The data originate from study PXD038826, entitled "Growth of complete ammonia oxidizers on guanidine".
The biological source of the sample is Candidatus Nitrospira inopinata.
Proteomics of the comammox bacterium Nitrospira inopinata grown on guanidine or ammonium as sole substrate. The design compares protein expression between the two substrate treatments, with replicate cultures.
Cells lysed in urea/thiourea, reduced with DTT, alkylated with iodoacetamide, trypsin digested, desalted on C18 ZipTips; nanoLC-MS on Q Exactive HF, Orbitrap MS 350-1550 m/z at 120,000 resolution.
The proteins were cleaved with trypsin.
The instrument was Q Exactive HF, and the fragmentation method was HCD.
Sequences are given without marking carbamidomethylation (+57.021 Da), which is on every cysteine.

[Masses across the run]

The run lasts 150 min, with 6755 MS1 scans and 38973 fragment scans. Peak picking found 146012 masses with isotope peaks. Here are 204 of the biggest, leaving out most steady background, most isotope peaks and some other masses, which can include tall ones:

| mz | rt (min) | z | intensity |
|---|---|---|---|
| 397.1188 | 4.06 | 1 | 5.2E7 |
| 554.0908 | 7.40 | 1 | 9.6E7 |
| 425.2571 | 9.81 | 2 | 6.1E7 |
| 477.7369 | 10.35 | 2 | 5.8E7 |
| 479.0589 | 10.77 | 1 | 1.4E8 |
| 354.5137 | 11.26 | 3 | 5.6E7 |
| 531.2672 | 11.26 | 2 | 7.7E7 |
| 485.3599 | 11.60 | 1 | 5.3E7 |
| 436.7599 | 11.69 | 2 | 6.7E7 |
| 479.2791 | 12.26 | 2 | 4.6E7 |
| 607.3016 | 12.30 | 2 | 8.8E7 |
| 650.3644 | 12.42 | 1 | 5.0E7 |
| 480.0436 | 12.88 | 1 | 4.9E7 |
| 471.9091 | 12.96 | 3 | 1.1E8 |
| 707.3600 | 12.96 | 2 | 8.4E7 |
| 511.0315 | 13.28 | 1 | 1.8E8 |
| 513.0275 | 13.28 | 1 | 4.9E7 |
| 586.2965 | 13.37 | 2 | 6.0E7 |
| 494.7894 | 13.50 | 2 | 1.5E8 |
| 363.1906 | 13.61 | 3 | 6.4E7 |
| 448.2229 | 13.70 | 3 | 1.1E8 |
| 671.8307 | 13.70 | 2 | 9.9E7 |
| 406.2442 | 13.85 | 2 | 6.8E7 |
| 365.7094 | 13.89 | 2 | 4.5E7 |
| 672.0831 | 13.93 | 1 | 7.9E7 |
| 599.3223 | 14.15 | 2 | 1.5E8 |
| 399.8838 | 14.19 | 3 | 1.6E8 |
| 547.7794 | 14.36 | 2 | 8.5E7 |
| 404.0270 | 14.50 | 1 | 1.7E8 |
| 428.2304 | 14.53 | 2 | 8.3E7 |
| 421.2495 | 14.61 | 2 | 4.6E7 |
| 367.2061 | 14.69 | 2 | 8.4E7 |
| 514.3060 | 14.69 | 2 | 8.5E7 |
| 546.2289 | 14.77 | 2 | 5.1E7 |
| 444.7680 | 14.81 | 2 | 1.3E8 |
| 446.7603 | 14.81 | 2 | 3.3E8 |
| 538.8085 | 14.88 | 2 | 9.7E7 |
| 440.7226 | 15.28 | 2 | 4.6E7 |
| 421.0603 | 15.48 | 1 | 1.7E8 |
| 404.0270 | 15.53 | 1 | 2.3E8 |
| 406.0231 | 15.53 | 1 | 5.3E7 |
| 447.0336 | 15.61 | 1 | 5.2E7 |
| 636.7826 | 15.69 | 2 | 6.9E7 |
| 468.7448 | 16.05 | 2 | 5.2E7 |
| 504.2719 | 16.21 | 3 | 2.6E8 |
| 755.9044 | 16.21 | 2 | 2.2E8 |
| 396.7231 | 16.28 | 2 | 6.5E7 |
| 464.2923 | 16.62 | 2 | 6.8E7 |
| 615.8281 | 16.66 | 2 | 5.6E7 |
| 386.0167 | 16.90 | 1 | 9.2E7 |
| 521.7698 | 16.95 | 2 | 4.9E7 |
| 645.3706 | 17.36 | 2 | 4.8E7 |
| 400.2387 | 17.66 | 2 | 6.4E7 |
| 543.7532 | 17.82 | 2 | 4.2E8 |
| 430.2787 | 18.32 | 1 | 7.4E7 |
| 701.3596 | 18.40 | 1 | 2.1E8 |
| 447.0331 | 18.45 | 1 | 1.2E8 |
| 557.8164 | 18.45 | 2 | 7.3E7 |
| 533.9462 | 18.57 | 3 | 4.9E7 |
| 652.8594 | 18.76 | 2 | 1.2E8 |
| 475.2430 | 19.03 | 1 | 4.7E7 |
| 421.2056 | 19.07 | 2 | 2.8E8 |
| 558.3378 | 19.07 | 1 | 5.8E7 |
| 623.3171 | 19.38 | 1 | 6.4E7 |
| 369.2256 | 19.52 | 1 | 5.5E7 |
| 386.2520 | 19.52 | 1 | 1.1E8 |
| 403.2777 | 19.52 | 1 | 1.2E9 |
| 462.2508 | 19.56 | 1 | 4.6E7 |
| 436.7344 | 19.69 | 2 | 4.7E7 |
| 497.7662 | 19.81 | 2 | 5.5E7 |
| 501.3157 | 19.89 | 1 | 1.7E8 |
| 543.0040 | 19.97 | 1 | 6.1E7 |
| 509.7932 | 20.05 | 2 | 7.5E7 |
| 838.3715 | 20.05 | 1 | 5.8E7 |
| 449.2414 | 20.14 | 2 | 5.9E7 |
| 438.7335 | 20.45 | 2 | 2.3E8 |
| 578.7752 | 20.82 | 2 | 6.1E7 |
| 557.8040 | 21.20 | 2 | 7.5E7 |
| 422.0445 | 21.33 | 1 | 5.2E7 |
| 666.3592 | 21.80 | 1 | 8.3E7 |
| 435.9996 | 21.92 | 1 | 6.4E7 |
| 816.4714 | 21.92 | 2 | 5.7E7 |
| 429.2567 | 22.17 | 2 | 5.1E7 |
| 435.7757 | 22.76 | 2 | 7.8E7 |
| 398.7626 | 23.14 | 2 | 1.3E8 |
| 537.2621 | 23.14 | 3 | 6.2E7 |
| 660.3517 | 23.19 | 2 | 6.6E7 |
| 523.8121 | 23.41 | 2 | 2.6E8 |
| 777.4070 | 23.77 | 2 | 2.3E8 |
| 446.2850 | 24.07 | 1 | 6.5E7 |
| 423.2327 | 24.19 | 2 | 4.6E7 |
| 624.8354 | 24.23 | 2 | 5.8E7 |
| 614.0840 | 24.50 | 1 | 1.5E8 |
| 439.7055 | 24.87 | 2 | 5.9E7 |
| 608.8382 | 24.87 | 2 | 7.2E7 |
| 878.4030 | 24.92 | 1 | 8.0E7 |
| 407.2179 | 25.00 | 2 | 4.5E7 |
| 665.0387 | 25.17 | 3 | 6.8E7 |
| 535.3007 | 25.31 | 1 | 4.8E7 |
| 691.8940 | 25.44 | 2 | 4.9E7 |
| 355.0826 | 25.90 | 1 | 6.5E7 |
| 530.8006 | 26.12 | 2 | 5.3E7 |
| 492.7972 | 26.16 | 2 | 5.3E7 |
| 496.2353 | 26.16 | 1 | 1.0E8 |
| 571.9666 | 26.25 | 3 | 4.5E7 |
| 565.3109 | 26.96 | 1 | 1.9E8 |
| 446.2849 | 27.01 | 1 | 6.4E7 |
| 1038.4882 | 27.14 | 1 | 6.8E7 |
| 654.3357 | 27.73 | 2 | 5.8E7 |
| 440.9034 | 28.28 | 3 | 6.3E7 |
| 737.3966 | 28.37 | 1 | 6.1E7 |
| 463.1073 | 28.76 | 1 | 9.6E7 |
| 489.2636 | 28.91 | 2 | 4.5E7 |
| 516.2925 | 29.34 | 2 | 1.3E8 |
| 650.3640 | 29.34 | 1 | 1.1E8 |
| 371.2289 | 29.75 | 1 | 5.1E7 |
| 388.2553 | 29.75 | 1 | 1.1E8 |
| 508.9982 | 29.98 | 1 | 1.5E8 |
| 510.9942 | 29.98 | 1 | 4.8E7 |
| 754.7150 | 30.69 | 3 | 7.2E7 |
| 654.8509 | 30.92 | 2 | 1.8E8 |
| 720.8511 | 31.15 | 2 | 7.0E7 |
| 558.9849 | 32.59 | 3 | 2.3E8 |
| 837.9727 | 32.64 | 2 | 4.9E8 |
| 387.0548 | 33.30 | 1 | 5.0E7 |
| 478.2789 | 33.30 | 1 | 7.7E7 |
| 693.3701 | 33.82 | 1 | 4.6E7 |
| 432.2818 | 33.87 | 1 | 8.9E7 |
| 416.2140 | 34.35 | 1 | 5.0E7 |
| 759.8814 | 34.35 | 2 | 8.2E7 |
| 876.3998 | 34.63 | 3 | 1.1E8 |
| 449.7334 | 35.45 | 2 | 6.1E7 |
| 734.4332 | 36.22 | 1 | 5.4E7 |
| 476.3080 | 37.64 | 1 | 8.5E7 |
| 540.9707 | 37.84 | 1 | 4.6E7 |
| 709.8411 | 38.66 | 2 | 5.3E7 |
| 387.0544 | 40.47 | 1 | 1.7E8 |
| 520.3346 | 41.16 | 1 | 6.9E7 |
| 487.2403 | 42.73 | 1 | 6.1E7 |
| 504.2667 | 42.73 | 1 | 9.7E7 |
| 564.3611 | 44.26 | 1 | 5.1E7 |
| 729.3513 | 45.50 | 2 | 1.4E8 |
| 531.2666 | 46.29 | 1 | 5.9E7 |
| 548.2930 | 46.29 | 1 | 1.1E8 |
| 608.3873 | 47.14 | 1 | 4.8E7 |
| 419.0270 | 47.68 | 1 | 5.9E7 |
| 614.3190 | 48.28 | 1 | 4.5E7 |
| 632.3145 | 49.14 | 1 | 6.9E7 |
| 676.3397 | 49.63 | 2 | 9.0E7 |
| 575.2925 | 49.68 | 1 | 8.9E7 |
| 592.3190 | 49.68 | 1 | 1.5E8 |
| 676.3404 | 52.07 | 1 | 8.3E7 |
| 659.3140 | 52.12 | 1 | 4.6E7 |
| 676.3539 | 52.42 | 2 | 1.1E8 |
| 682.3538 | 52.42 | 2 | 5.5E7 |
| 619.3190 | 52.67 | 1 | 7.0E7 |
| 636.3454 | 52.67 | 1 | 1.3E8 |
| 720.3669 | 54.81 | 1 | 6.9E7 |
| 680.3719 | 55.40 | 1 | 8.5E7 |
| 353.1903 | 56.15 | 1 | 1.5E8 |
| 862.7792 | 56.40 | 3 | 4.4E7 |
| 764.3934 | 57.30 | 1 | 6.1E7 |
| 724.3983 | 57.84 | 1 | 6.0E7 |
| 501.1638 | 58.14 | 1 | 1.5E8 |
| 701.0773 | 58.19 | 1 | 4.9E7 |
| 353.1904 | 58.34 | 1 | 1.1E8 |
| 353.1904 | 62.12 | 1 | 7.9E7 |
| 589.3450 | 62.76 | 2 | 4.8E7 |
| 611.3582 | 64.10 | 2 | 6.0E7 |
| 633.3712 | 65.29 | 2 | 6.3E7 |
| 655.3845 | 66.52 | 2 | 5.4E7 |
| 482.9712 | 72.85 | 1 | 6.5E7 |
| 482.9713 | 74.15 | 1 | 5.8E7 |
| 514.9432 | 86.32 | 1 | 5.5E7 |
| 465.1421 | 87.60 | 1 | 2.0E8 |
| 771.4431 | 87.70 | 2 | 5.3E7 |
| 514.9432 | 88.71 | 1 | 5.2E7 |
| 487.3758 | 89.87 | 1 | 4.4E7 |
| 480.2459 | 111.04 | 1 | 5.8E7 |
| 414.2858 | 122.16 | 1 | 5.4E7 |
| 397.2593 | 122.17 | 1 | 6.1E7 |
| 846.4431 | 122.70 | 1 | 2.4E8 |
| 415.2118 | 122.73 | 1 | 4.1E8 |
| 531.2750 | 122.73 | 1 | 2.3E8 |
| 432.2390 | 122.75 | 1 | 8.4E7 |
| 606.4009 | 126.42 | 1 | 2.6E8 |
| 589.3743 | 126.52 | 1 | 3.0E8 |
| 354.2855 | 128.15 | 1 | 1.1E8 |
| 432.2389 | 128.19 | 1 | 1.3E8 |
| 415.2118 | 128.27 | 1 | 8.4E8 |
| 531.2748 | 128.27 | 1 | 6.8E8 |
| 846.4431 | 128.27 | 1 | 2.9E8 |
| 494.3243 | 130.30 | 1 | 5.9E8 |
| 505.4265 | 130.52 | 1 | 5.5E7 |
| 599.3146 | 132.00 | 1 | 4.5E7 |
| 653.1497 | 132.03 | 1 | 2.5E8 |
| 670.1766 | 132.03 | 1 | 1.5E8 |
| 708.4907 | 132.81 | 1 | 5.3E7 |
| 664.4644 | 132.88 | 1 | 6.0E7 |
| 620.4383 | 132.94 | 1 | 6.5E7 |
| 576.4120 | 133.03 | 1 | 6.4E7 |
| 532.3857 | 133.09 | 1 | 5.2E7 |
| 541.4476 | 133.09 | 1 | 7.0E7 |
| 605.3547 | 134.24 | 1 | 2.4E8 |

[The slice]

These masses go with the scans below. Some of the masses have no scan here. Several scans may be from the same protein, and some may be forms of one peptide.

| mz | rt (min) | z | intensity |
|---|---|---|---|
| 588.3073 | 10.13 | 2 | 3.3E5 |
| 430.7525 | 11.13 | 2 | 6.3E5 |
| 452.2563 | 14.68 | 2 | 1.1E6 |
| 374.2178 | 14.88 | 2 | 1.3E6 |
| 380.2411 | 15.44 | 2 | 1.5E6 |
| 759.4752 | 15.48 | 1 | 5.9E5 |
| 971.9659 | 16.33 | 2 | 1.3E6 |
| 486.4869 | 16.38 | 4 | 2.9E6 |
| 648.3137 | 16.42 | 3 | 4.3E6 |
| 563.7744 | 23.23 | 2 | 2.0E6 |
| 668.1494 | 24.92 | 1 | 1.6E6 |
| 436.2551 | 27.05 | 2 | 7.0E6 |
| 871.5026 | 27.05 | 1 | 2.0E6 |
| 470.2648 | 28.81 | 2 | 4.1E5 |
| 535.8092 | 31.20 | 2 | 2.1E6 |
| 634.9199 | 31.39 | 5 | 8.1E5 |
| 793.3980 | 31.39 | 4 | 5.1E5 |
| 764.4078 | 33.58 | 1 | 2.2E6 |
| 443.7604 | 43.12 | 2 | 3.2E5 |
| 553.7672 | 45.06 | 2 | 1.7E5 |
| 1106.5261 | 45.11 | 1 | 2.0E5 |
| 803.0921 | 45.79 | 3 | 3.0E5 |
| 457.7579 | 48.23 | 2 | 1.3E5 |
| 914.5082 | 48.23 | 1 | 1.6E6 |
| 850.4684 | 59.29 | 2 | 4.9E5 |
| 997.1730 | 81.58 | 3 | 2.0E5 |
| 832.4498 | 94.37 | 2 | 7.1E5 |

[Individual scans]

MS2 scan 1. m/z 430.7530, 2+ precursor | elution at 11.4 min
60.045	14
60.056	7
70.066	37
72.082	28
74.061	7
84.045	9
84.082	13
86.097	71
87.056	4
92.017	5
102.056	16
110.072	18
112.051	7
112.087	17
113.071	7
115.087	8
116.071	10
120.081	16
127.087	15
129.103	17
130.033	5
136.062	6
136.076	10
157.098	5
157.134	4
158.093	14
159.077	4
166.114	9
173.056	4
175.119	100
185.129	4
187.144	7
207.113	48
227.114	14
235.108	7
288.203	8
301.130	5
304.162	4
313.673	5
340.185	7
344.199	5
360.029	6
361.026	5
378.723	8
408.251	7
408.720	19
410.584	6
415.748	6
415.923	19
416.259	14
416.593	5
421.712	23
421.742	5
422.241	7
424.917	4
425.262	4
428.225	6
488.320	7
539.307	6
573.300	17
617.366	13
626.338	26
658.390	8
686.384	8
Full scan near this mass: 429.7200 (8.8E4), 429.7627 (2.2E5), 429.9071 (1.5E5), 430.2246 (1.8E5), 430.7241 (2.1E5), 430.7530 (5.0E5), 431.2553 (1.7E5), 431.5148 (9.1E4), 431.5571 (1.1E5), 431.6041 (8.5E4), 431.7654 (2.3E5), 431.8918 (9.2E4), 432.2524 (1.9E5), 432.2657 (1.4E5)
Peak annotations: y1 +R = 175.12, y2 +I = 288.20, y4 +SL = 488.32, y5 +E = 617.37, b5 = 573.30, b6 +I = 686.38, y1-NH3 = 158.09, y6-NH3++ = 378.72, b2-NH3 = 227.11, a1 = 60.05, a6 = 658.39, prec-H2O++ = 421.74, prec-NH3++ = 422.24, E-H2O immonium = 84.05, L/I immonium = 86.10, E immonium = 102.06, R-NH3 immonium = 112.09
Assignment: SRESLIR
How sure: 90%

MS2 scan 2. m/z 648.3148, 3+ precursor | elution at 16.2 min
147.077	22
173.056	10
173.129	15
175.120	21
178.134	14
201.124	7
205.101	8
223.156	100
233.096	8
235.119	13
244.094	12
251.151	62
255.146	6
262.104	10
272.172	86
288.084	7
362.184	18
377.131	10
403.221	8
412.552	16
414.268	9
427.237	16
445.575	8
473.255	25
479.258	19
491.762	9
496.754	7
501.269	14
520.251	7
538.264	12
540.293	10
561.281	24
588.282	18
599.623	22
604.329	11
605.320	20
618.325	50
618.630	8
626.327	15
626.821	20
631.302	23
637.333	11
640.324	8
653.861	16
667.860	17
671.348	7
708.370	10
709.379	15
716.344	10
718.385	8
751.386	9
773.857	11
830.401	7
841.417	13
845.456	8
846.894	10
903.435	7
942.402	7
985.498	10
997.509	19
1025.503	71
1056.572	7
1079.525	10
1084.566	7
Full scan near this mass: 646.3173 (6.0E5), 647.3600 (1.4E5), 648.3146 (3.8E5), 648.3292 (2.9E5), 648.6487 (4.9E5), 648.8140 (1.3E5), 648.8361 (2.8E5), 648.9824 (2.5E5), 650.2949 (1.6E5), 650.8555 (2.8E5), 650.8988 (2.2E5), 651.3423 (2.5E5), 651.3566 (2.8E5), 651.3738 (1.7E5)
Peak annotations: y2 +GA = 147.08, y3 +D = 262.10, y4 +D = 377.13, y9 = 942.40, y16++ = 846.89, y17++ +I = 903.44, b2 +HI = 251.15, b5 +ESA = 538.26, b6 +V = 637.33, b7 +A = 708.37, b9++ +HR = 501.27, b11++ +PH = 618.33, b12++ +V = 667.86, b13++ +T = 718.39, b15++ +MD = 841.42, y3-H2O = 244.09, y15-NH3++ = 773.86, b3-H2O = 362.18, b5-H2O = 520.25, b13-H2O++ = 709.38, a2 = 223.16, int(DDG) = 288.08
Assignment: HIESAVAHRPHVTMDDGA
How sure: 99%

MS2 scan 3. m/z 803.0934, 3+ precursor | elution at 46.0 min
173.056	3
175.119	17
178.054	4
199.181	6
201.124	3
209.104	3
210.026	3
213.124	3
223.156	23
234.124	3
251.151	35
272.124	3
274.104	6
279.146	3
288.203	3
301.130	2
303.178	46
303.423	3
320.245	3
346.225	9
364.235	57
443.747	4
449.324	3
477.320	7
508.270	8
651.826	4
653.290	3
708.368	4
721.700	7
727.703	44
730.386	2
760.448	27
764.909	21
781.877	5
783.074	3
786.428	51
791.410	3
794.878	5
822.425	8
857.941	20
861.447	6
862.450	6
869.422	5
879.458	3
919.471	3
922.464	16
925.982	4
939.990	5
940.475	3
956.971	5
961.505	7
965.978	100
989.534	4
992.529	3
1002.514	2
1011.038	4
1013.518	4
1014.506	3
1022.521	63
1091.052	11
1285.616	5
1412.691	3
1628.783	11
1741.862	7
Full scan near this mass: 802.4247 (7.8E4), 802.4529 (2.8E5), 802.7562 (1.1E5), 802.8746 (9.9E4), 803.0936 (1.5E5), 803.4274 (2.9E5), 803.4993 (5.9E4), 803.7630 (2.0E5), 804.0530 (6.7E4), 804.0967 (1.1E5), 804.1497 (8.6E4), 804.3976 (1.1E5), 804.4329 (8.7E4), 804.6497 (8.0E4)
Peak annotations: y1 +R = 175.12, y3 +GA = 303.18, y7 = 730.39, y8++ +R = 443.75, y9++ +E = 508.27, y12++ +SAE = 651.83, y13++ +L = 708.37, y14++ +L = 764.91, y15++ +D = 822.43, y16++ +A = 857.94, y17++ +E = 922.46, y18++ +S = 965.98, y19++ +L = 1022.52, y20++ +H = 1091.05, y20+++ = 727.70, b3 +LLH = 364.24, b4 +L = 477.32, b8 = 879.46, y12-NH3 = 1285.62, y18-H2O++ = 956.97, y19-H2O++ = 1013.52, b3-H2O = 346.23, b8-H2O = 861.45, a2 = 199.18, a4 = 449.32, int(DG) = 173.06, int(LS) = 201.12, int(LH-CO) = 223.16, int(LH) = 251.15, b8-H2O isotope = 862.45
Assignment: LLHLSEADLLSAEERQALDGAR
How sure: 99%

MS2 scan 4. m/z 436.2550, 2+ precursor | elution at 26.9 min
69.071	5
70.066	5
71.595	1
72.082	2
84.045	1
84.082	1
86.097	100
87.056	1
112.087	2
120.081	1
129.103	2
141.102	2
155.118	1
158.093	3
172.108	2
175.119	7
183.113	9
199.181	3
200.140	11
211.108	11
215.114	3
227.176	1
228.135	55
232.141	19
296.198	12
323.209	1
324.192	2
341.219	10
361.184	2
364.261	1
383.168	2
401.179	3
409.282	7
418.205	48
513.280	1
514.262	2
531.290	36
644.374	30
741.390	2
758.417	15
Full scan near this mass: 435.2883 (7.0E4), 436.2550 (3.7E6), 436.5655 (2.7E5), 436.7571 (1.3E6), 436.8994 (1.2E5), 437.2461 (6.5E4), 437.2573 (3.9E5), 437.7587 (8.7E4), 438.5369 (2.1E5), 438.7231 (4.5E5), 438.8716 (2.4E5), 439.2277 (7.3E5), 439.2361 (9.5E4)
Peak annotations: y1 +R = 175.12, y2 +G = 232.14, y3 +E = 361.18, y4 +G = 418.21, y5 +L = 531.29, y6 +L = 644.37, y7 +N = 758.42, b2 +IN = 228.14, b3 +L = 341.22, y1-NH3 = 158.09, y2-NH3 = 215.11, y4-NH3 = 401.18, y5-H2O = 513.28, y5-NH3 = 514.26, y7-NH3 = 741.39, b2-NH3 = 211.11, b3-H2O = 323.21, b3-NH3 = 324.19, a2 = 200.14, int(LL-CO) = 199.18, int(LL) = 227.18, E-H2O immonium = 84.05, L/I immonium = 86.10, N immonium = 87.06, R-NH3 immonium = 112.09
Assignment: INLLGEGR
How sure: 99%

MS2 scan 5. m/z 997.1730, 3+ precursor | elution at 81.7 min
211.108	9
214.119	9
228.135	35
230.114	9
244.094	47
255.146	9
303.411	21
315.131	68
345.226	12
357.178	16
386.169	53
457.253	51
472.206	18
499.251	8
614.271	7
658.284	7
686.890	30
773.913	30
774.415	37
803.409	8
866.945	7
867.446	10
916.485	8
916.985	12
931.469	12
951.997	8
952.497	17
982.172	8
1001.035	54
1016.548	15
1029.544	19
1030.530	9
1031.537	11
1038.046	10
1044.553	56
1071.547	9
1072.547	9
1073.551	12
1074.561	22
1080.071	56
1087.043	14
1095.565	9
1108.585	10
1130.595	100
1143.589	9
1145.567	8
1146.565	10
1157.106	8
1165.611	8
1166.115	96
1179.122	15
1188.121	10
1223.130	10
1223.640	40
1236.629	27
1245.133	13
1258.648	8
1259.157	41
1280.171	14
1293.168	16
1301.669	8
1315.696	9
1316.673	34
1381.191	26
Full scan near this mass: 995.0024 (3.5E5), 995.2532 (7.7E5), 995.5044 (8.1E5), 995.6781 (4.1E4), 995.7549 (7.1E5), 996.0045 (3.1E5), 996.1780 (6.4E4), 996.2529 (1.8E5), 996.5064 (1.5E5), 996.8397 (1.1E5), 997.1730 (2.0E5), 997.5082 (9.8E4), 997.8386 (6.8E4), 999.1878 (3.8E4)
Peak annotations: y4 = 457.25, y12++ = 686.89, y18++ = 1001.04, y19++ +S = 1044.55, y20++ +A = 1080.07, y21++ +T = 1130.60, y22++ +A = 1166.12, y23++ +W = 1259.16, y24++ +D = 1316.67, y25++ +E = 1381.19, b2 +NL = 228.14, b3 +E = 357.18, b4 +D = 472.21, b5 +W = 658.28, y2-NH3 = 255.15, y22-H2O++ = 1157.11, b2-NH3 = 211.11
Assignment: NLEDWATASPMTAIDRTFVAILDANPR picked at isotope +1
How sure: 90%

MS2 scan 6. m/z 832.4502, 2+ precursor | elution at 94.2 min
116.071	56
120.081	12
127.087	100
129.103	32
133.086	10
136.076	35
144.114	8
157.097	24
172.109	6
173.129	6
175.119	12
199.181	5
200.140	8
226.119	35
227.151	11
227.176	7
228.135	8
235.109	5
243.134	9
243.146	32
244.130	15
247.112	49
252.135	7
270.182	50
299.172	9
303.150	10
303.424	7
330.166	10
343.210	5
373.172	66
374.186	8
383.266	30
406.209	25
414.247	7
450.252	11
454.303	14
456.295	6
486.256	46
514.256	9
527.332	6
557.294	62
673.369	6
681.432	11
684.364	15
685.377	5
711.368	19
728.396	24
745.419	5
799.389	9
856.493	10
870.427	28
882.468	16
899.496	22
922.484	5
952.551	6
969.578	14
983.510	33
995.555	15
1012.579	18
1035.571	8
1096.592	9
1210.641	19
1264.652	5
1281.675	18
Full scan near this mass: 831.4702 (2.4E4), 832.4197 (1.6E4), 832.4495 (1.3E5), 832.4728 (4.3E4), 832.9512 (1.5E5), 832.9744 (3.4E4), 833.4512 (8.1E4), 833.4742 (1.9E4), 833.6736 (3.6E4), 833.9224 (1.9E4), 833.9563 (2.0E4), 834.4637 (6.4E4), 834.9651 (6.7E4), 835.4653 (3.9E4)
Peak annotations: y1 +R = 175.12, y8 = 922.48, y9 +L = 1035.57, b1 +[Carbamyl]-L = 157.10, b2 +A = 228.14, a1 = 129.10, a2 = 200.14, F immonium = 120.08
Assignment: [Carbamyl]-LASNSLLEALVFGMR
How sure: 25%

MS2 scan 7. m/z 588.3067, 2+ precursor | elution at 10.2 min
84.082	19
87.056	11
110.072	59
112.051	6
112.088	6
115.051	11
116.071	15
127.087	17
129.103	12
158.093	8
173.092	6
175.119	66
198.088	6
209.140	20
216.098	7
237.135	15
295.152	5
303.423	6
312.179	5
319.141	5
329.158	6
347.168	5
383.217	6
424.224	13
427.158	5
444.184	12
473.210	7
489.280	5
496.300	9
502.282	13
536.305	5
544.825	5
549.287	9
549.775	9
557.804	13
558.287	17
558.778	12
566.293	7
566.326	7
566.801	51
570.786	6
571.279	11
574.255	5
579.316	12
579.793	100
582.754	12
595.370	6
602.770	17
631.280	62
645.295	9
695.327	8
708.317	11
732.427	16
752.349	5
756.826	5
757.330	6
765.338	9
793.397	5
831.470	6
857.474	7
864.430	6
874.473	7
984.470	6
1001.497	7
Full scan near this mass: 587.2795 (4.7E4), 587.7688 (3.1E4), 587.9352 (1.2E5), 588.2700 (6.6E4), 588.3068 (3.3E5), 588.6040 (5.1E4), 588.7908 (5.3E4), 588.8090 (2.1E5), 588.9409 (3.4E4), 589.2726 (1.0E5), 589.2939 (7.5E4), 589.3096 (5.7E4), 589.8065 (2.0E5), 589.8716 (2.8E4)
Peak annotations: y1 +R = 175.12, y2 +H = 312.18, y3 +A = 383.22, y4 +L = 496.30, y5 +V = 595.37, y6 +H = 732.43, y8++ +RD = 502.28, b2 +[Carbamyl]-ER = 329.16, b3 +D = 444.18, b6 +HVL = 793.40, b7 +A = 864.43, b8 +H = 1001.50, y1-NH3 = 158.09, y2-NH3 = 295.15, b3-NH3 = 427.16, b8-NH3 = 984.47, prec-NH3++ = 579.79, int(HV-CO) = 209.14, int(HV) = 237.14, H immonium = 110.07, R-NH3 immonium = 112.09
Assignment: [Carbamyl]-ERDHVLAHR
How sure: 60%

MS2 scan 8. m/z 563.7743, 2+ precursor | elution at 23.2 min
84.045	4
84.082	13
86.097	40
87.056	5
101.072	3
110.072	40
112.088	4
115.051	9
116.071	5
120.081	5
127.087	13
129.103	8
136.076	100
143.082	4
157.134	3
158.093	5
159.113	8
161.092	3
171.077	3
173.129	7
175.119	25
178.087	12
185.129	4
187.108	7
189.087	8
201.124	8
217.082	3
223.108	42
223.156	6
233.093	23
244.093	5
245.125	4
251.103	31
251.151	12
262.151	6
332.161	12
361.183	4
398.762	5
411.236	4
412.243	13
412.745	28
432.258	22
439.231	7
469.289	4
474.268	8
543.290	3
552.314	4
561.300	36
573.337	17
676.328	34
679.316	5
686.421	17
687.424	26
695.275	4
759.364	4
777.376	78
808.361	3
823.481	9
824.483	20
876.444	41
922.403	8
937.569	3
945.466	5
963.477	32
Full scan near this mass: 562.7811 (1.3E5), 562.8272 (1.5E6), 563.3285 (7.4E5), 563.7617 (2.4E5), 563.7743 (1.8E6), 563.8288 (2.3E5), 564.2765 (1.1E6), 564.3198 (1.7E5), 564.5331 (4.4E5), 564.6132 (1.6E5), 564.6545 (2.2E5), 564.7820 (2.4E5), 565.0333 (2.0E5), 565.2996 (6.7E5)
Peak annotations: y1 +R = 175.12, y2 +S = 262.15, y4 +GL = 432.26, y5 +E = 561.30, y6 +D = 676.33, y7 +T = 777.38, y8 +V = 876.44, y9 +S = 963.48, b2 +YS = 251.10, y1-NH3 = 158.09, y2-NH3 = 245.13, y5-H2O = 543.29, y7-H2O = 759.36, y9-H2O = 945.47, b2-H2O = 233.09, b3-H2O = 332.16, a2 = 223.11, int(SV-CO) = 159.11, int(VT-CO) = 173.13, int(SV) = 187.11, int(TD-CO) = 189.09, int(VT) = 201.12, int(TD) = 217.08, E-H2O immonium = 84.05, L/I immonium = 86.10, R-NH3 immonium = 112.09, Y immonium = 136.08
Assignment: YSVTDEGLSR
How sure: 99%

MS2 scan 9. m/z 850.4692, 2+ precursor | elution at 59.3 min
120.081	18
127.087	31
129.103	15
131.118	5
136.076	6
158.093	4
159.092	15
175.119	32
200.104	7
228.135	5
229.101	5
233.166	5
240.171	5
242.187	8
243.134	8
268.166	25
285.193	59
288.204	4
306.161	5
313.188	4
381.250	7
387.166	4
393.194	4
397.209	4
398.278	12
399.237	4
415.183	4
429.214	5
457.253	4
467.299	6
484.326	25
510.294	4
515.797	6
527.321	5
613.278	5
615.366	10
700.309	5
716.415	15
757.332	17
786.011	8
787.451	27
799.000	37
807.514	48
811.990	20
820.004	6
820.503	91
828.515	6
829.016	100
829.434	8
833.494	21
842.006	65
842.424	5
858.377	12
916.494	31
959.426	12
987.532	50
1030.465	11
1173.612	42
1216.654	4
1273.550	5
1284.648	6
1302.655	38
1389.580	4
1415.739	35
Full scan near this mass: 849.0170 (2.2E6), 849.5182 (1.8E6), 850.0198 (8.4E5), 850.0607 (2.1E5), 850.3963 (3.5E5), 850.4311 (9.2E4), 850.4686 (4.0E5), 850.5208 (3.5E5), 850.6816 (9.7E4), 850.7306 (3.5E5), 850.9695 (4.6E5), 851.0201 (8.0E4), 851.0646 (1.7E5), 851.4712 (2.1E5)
Peak annotations: y1 +R = 175.12, y2 +L = 288.20, y4 +PV = 484.33, y5 +M = 615.37, y6 +T = 716.42, y7 +A = 787.45, y8 +E = 916.49, y9 +A = 987.53, y10 +W = 1173.61, y11 +E = 1302.66, y12 +I = 1415.74, b2 +LK[Carbamyl] = 285.19, b3 +I = 398.28, b4 +E = 527.32, y1-NH3 = 158.09, y4-NH3 = 467.30, y11-H2O = 1284.65, b2-NH3 = 268.17, b3-NH3 = 381.25, b4-NH3 = 510.29, int(MP) = 229.10, int(IE) = 243.13, int(EWA) = 387.17, int(IEW) = 429.21, W immonium = 159.09
Assignment: LK[Carbamyl]IEWAEATMPVLR
How sure: 65%
Also possible: [Carbamyl]-LKIEWAEATMPVLR, probability 25%

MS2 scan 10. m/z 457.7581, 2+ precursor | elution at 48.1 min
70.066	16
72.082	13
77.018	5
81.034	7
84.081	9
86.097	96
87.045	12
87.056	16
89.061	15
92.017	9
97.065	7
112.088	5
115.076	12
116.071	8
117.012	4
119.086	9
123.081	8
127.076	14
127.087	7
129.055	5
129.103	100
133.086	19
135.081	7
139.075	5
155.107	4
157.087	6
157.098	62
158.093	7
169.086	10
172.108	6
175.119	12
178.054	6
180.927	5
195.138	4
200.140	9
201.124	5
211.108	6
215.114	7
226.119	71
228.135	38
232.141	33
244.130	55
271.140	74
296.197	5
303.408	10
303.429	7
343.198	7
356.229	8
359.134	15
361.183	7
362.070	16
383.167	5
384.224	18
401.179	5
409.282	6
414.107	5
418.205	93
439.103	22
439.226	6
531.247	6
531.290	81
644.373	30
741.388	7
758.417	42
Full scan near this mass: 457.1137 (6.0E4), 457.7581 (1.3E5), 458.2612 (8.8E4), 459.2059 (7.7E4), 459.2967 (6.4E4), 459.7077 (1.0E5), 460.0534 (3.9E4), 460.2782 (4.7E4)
Compared with scan 4, the neutral mass is about 43.01 Da heavier. Recurring here: scan 4's y1, y2, y3, y4, y5, y6 and y7. Shifted by that mass: that scan's b2 to 271.14, b3 to 384.22.
Peak annotations: y1 +R = 175.12, y2 +G = 232.14, y3 +E = 361.18, y4 +G = 418.21, y5 +L = 531.29, y6 +L = 644.37, y7 +N = 758.42, b1 +[Carbamyl]-I = 157.10, b2 +N = 271.14, b3 +L = 384.22, y1-NH3 = 158.09, y2-NH3 = 215.11, y4-NH3 = 401.18, y7-NH3 = 741.39, a1 = 129.10, a3 = 356.23, int(NL-CO) = 200.14, int(NL) = 228.14, L/I immonium = 86.10, N immonium = 87.06, R-NH3 immonium = 112.09
Assignment: [Carbamyl]-INLLGEGR
How sure: 90%

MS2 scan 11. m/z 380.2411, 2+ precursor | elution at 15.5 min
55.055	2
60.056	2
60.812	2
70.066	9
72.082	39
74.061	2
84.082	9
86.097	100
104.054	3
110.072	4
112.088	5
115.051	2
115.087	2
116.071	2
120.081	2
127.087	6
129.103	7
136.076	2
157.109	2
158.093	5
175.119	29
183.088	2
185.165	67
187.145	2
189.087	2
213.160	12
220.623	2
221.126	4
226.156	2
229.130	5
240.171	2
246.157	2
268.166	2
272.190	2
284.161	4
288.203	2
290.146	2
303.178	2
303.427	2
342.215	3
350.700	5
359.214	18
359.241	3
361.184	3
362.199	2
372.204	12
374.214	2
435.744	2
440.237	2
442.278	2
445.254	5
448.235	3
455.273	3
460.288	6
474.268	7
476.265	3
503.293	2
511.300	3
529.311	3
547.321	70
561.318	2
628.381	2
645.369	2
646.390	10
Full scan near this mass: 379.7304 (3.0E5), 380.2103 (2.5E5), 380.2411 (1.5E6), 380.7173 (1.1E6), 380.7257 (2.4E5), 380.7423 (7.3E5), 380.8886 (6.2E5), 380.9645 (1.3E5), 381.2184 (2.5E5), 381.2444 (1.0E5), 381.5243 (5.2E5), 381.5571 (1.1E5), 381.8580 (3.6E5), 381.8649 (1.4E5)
Peak annotations: y1 +R = 175.12, y2 +A = 246.16, y3 +L = 359.24, y4 +T = 460.29, y5 +S = 547.32, y6 +V = 646.39, b2 +LV = 213.16, y1-H2O = 157.11, y1-NH3 = 158.09, y2-NH3 = 229.13, y3-NH3 = 342.22, y4-H2O = 442.28, y5-H2O = 529.31, y6-H2O = 628.38, a2 = 185.17, int(ST) = 189.09, V immonium = 72.08, T immonium = 74.06, L/I immonium = 86.10, R-NH3 immonium = 112.09
Assignment: LVSTLAR
How sure: 99%

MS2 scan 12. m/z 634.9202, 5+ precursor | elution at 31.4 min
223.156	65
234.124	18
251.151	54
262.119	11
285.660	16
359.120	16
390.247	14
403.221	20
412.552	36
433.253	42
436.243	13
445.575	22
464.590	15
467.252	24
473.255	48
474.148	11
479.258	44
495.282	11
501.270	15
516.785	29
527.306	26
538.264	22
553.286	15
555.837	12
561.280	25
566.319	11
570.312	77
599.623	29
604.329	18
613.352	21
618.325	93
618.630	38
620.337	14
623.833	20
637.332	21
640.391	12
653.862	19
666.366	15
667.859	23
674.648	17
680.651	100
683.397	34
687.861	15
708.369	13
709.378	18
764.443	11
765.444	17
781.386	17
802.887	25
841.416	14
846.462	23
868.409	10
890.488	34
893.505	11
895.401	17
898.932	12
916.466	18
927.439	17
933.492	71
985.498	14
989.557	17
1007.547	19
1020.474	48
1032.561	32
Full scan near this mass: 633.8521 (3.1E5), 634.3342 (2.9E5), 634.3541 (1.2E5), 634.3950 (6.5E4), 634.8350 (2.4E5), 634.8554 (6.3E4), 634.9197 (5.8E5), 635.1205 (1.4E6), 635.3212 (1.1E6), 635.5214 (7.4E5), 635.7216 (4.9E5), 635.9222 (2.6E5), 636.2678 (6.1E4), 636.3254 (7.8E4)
Against scan 2, this peptide measures about 1227.64 Da heavier. Shared peaks include scan 2's b2, b5, b6, b7, b9++, b11++, b12++ and b15++.
Peak annotations: y3 +SK[Carbamyl]R = 433.25, y4 +H = 570.31, y4++ = 285.66, y5 +L = 683.40, y6 +Y = 846.46, y7 +S = 933.49, y7++ = 467.25, y8 +V = 1032.56, y8++ = 516.79, y9++ +V = 566.32, y10++ +D = 623.83, y12++ +GA = 687.86, y14++ +DD = 802.89, y15++ +M = 868.41, b2 +HI = 251.15, b5 +ESA = 538.26, b6 +V = 637.33, b7 +A = 708.37, b9++ +HR = 501.27, b11++ +PH = 618.33, b11+++ = 412.55, b12++ +V = 667.86, b12+++ = 445.58, b13+++ +T = 479.26, b15++ +MD = 841.42, b15+++ = 561.28, b16++ +D = 898.93, b16+++ = 599.62, b17++ +G = 927.44, b17+++ = 618.63, b19++ +AD = 1020.47, b19+++ = 680.65, y4-NH3 = 553.29, y5-NH3 = 666.37, y7-NH3 = 916.47, b13-H2O++ = 709.38, a2 = 223.16, int(DDGA) = 359.12
Assignment: HIESAVAHRPHVTMDDGADVVSYLHSK[Carbamyl]R
How sure: 85%

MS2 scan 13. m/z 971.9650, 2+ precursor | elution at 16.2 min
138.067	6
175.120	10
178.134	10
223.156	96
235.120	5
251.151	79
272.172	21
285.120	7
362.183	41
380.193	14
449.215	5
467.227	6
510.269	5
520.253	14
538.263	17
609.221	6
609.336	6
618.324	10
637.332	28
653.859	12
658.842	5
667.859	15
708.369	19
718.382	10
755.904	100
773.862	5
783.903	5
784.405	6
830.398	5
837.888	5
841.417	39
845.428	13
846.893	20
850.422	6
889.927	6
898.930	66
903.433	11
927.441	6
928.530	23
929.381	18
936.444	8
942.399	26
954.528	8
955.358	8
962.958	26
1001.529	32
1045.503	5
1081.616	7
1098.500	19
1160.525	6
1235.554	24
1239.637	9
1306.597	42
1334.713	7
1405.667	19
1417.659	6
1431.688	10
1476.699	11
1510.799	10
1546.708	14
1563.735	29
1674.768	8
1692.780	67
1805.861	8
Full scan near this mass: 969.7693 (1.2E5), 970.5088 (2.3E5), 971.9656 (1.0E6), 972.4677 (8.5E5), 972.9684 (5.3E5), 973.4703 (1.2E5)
Same neutral mass as scan 2, in a different charge state and at about the same time. Recurring here: scan 2's b7, b11++, b12++, b13++, b15++, y9, y16++ and y17++.
Peak annotations: y6 = 609.22, y9 +PHV = 942.40, y10 +R = 1098.50, y11 +H = 1235.55, y12 +A = 1306.60, y13 +V = 1405.67, y14 +A = 1476.70, y15 +S = 1563.74, y16 +E = 1692.78, y16++ = 846.89, y17 +I = 1805.86, y17++ = 903.43, b2 +HI = 251.15, b3 +E = 380.19, b4 +S = 467.23, b5 +A = 538.26, b6 +V = 637.33, b7 +A = 708.37, b8 +H = 845.43, b9 +R = 1001.53, b11++ +PH = 618.32, b12 +V = 1334.71, b12++ = 667.86, b13++ +T = 718.38, b14++ +M = 783.90, b15++ +D = 841.42, b16++ +D = 898.93, b17++ +G = 927.44, y15-NH3 = 1546.71, y15-NH3++ = 773.86, y16-H2O = 1674.77, y16-H2O++ = 837.89, b3-H2O = 362.18, b4-H2O = 449.22, b5-H2O = 520.25, b16-H2O++ = 889.93, a2 = 223.16, a5 = 510.27, a6 = 609.34, prec-H2O++ = 962.96, int(PH) = 235.12, b14++ isotope = 784.41
Assignment: HIESAVAHRPHVTMDDGA
How sure: 99%

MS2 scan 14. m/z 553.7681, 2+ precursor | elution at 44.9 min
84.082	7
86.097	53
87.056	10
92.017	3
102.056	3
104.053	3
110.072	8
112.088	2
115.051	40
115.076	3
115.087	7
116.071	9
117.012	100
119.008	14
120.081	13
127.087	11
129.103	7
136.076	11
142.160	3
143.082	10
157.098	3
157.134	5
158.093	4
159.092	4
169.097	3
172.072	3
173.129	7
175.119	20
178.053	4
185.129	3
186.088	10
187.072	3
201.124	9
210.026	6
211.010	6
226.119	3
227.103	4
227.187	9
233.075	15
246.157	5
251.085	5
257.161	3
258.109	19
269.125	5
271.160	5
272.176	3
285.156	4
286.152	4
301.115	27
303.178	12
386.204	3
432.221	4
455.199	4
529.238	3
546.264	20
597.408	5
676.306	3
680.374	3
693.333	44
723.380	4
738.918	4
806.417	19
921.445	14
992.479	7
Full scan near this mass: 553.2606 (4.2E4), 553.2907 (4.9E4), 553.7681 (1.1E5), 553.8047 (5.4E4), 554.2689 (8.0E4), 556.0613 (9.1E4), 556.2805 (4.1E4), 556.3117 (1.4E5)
Peak annotations: y1 +R = 175.12, y2 +A = 246.16, y3 +G = 303.18, y4 +E = 432.22, y5 +N = 546.26, y6 +F = 693.33, y7 +L = 806.42, y8 +D = 921.45, y9 +A = 992.48, b1 +[Carbamyl]-A = 115.05, b2 +A = 186.09, b3 +D = 301.12, y3-NH3 = 286.15, y5-NH3 = 529.24, y6-NH3 = 676.31, a1 = 87.06, a2 = 158.09, int(AD) = 187.07, int(EGA) = 258.11, L/I immonium = 86.10, E immonium = 102.06, R-NH3 immonium = 112.09, F immonium = 120.08
Assignment: [Carbamyl]-AADLFNEGAR
How sure: 90%

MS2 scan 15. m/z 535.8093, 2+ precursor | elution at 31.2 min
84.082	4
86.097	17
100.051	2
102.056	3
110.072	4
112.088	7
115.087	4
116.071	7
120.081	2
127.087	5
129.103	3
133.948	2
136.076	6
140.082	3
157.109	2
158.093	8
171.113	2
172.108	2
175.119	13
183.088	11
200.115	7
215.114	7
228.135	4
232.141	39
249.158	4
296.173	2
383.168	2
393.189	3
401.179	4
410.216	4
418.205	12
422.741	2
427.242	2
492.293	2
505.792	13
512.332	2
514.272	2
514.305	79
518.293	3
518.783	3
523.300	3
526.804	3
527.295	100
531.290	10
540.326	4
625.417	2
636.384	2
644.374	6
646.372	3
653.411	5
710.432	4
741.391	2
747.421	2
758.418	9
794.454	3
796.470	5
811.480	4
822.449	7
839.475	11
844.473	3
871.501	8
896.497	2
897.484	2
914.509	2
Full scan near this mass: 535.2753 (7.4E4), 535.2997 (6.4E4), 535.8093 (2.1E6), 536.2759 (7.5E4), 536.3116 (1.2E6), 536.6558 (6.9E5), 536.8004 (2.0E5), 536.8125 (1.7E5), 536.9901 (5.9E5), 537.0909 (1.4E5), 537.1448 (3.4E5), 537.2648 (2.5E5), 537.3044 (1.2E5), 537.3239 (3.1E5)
Compared with scan 10, this peptide measures about 156.10 Da heavier. The peaks in common include scan 10's y1, y2, y4, y5, y6 and y7. Moved by the same mass: scan 10's b2 to 427.24 (b3 here), b3 to 540.33 (b4 here).
Peak annotations: y1 +R = 175.12, y2 +G = 232.14, y4 +GE = 418.21, y5 +L = 531.29, y6 +L = 644.37, y7 +N = 758.42, y8 +I = 871.50, b1 +[Carbamyl]-R = 200.12, b3 +IN = 427.24, b4 +L = 540.33, b5 +L = 653.41, b6 +G = 710.43, b7 +E = 839.48, b8 +G = 896.50, y1-H2O = 157.11, y1-NH3 = 158.09, y2-NH3 = 215.11, y4-NH3 = 401.18, y7-NH3 = 741.39, b2-NH3 = 296.17, b3-NH3 = 410.22, b4-NH3 = 523.30, b5-NH3 = 636.38, b7-NH3 = 822.45, a4 = 512.33, a5 = 625.42, a7 = 811.48, prec-H2O++ = 526.80, prec-NH3++ = 527.30, int(LG) = 171.11, int(IN) = 228.14, L/I immonium = 86.10, E immonium = 102.06, R-NH3 immonium = 112.09
Assignment: [Carbamyl]-RINLLGEGR
How sure: 85%

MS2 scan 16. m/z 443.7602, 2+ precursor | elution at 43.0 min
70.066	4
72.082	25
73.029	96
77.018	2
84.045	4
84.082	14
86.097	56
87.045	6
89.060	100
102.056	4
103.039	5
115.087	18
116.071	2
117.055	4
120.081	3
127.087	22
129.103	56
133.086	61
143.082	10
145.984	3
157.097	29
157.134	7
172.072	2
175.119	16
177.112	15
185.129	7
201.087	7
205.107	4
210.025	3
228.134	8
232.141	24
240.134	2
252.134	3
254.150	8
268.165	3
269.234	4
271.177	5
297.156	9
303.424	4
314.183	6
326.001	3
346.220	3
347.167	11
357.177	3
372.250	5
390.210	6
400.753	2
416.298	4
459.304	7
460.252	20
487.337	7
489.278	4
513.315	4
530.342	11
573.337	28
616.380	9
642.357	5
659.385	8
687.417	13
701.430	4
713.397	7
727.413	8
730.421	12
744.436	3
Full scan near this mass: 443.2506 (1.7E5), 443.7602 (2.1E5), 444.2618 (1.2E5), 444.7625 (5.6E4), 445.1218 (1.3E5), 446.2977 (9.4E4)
Peak annotations: y3 +RLK = 416.30, y5 +GG = 530.34, y6 +E = 659.39, y7 +A = 730.42, b1 +[Carbamyl]-L = 157.10, b2 +A = 228.13, b3 +E = 357.18, y5-NH3 = 513.32, y6-NH3 = 642.36, y7-NH3 = 713.40, a1 = 129.10, E-H2O immonium = 84.05, K-NH3 immonium = 84.08, L/I immonium = 86.10, E immonium = 102.06
Assignment: [Carbamyl]-LAEGGRLK
How sure: 40%

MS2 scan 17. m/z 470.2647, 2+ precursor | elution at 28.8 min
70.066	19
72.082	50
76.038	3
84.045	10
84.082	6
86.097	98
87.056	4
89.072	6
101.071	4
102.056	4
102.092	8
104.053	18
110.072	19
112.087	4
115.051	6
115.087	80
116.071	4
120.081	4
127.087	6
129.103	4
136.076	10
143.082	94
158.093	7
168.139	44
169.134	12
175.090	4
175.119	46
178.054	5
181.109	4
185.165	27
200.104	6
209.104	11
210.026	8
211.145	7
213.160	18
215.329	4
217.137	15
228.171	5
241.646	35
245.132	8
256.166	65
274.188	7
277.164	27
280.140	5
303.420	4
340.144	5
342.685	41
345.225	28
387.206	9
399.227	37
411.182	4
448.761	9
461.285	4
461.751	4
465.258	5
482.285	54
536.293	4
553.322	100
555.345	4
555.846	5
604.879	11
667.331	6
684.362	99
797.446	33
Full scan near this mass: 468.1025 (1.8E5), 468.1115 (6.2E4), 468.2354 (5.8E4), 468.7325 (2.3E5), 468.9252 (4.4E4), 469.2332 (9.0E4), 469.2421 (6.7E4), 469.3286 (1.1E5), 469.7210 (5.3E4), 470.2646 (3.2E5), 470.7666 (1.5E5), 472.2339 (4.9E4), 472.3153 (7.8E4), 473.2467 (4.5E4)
Peak annotations: y1 +R = 175.12, y2 +V = 274.19, y3 +A = 345.23, y4 +H = 482.29, y4++ = 241.65, y5 +A = 553.32, y5++ = 277.16, y6 +M = 684.36, y6++ = 342.69, y7 +L = 797.45, y7++ = 399.23, b1 +[Carbamyl]-V = 143.08, b2 +L = 256.17, b3 +M = 387.21, y1-NH3 = 158.09, y4-NH3 = 465.26, y5-NH3 = 536.29, y6-NH3 = 667.33, a1 = 115.09, a2 = 228.17, prec-NH3++ = 461.75, int(AH-CO) = 181.11, int(AH) = 209.10, int(LM-CO) = 217.14, int(LM) = 245.13, int(AHA) = 280.14, int(MAH) = 340.14, int(MAHA) = 411.18, V immonium = 72.08, L/I immonium = 86.10, M immonium = 104.05, H immonium = 110.07, R-NH3 immonium = 112.09
Assignment: [Carbamyl]-VLMAHAVR
How sure: 90%

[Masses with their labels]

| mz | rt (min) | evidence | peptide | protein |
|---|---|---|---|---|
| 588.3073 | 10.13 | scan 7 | [Carbamyl]-ERDHVLAHR (uncertain) | D-xylulose 5-phosphate/D-fructose 6-phosphate phosphoketolase (A0A0S4KMR1), if the peptide is right |
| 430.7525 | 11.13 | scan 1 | SRESLIR | nadB |
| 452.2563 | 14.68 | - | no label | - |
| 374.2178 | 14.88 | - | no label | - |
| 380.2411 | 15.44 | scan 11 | LVSTLAR | D-xylulose 5-phosphate/D-fructose 6-phosphate phosphoketolase (A0A0S4KMR1) |
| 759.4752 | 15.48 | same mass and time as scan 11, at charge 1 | LVSTLAR | D-xylulose 5-phosphate/D-fructose 6-phosphate phosphoketolase (A0A0S4KMR1) |
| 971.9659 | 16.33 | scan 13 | HIESAVAHRPHVTMDDGA | ahcY |
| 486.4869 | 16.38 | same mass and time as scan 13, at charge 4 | HIESAVAHRPHVTMDDGA | ahcY |
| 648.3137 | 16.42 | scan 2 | HIESAVAHRPHVTMDDGA | ahcY |
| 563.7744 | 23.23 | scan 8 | YSVTDEGLSR | D-xylulose 5-phosphate/D-fructose 6-phosphate phosphoketolase (A0A0S4KMR1) |
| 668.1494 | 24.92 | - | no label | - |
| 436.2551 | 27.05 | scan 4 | INLLGEGR | ahcY |
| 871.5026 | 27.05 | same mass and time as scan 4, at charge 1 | INLLGEGR | ahcY |
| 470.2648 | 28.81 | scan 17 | [Carbamyl]-VLMAHAVR | nadB |
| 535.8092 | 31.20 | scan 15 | [Carbamyl]-RINLLGEGR | ahcY |
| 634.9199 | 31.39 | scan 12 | HIESAVAHRPHVTMDDGADVVSYLHSK[Carbamyl]R | ahcY |
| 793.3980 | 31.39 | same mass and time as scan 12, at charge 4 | HIESAVAHRPHVTMDDGADVVSYLHSK[Carbamyl]R | ahcY |
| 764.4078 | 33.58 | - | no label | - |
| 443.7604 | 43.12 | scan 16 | [Carbamyl]-LAEGGRLK (only a guess) | ahcY, if the peptide is right |
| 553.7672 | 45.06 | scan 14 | [Carbamyl]-AADLFNEGAR | D-xylulose 5-phosphate/D-fructose 6-phosphate phosphoketolase (A0A0S4KMR1) |
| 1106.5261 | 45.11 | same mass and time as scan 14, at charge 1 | [Carbamyl]-AADLFNEGAR | D-xylulose 5-phosphate/D-fructose 6-phosphate phosphoketolase (A0A0S4KMR1) |
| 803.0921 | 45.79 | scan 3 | LLHLSEADLLSAEERQALDGAR | D-xylulose 5-phosphate/D-fructose 6-phosphate phosphoketolase (A0A0S4KMR1) |
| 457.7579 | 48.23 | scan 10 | [Carbamyl]-INLLGEGR | ahcY |
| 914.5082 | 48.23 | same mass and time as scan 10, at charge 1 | [Carbamyl]-INLLGEGR | ahcY |
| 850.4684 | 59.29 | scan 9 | LK[Carbamyl]IEWAEATMPVLR (site uncertain) | ahcY |
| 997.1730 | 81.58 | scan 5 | NLEDWATASPMTAIDRTFVAILDANPR picked at isotope +1 | D-xylulose 5-phosphate/D-fructose 6-phosphate phosphoketolase (A0A0S4KMR1) |
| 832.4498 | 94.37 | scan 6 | [Carbamyl]-LASNSLLEALVFGMR (only a guess) | nadB, if the peptide is right |

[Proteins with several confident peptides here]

- Scans 1 and 17: 2 peptides of L-aspartate oxidase (nadB, A0A0S4KVA7, Candidatus Nitrospira). These scans cover residues 139-146 and 445-451 of its 555 residues. Scan 6 may belong here too.
- Scans 2, 4, 9, 10, 12, 13 and 15: 5 peptides of Adenosylhomocysteinase (ahcY, A0A0S4KQ19, Candidatus Nitrospira). These scans cover residues 16-29, 110-137 and 329-337 of its 418 residues. Scan 16 may belong here too.
- Scans 3, 5, 8, 11 and 14: 5 peptides of D-xylulose 5-phosphate/D-fructose 6-phosphate phosphoketolase (NITINOP_0680, A0A0S4KMR1, Candidatus Nitrospira). These scans cover residues 165-174, 372-381, 438-464, 480-486 and 794-815 of its 827 residues. Scan 7 may belong here too.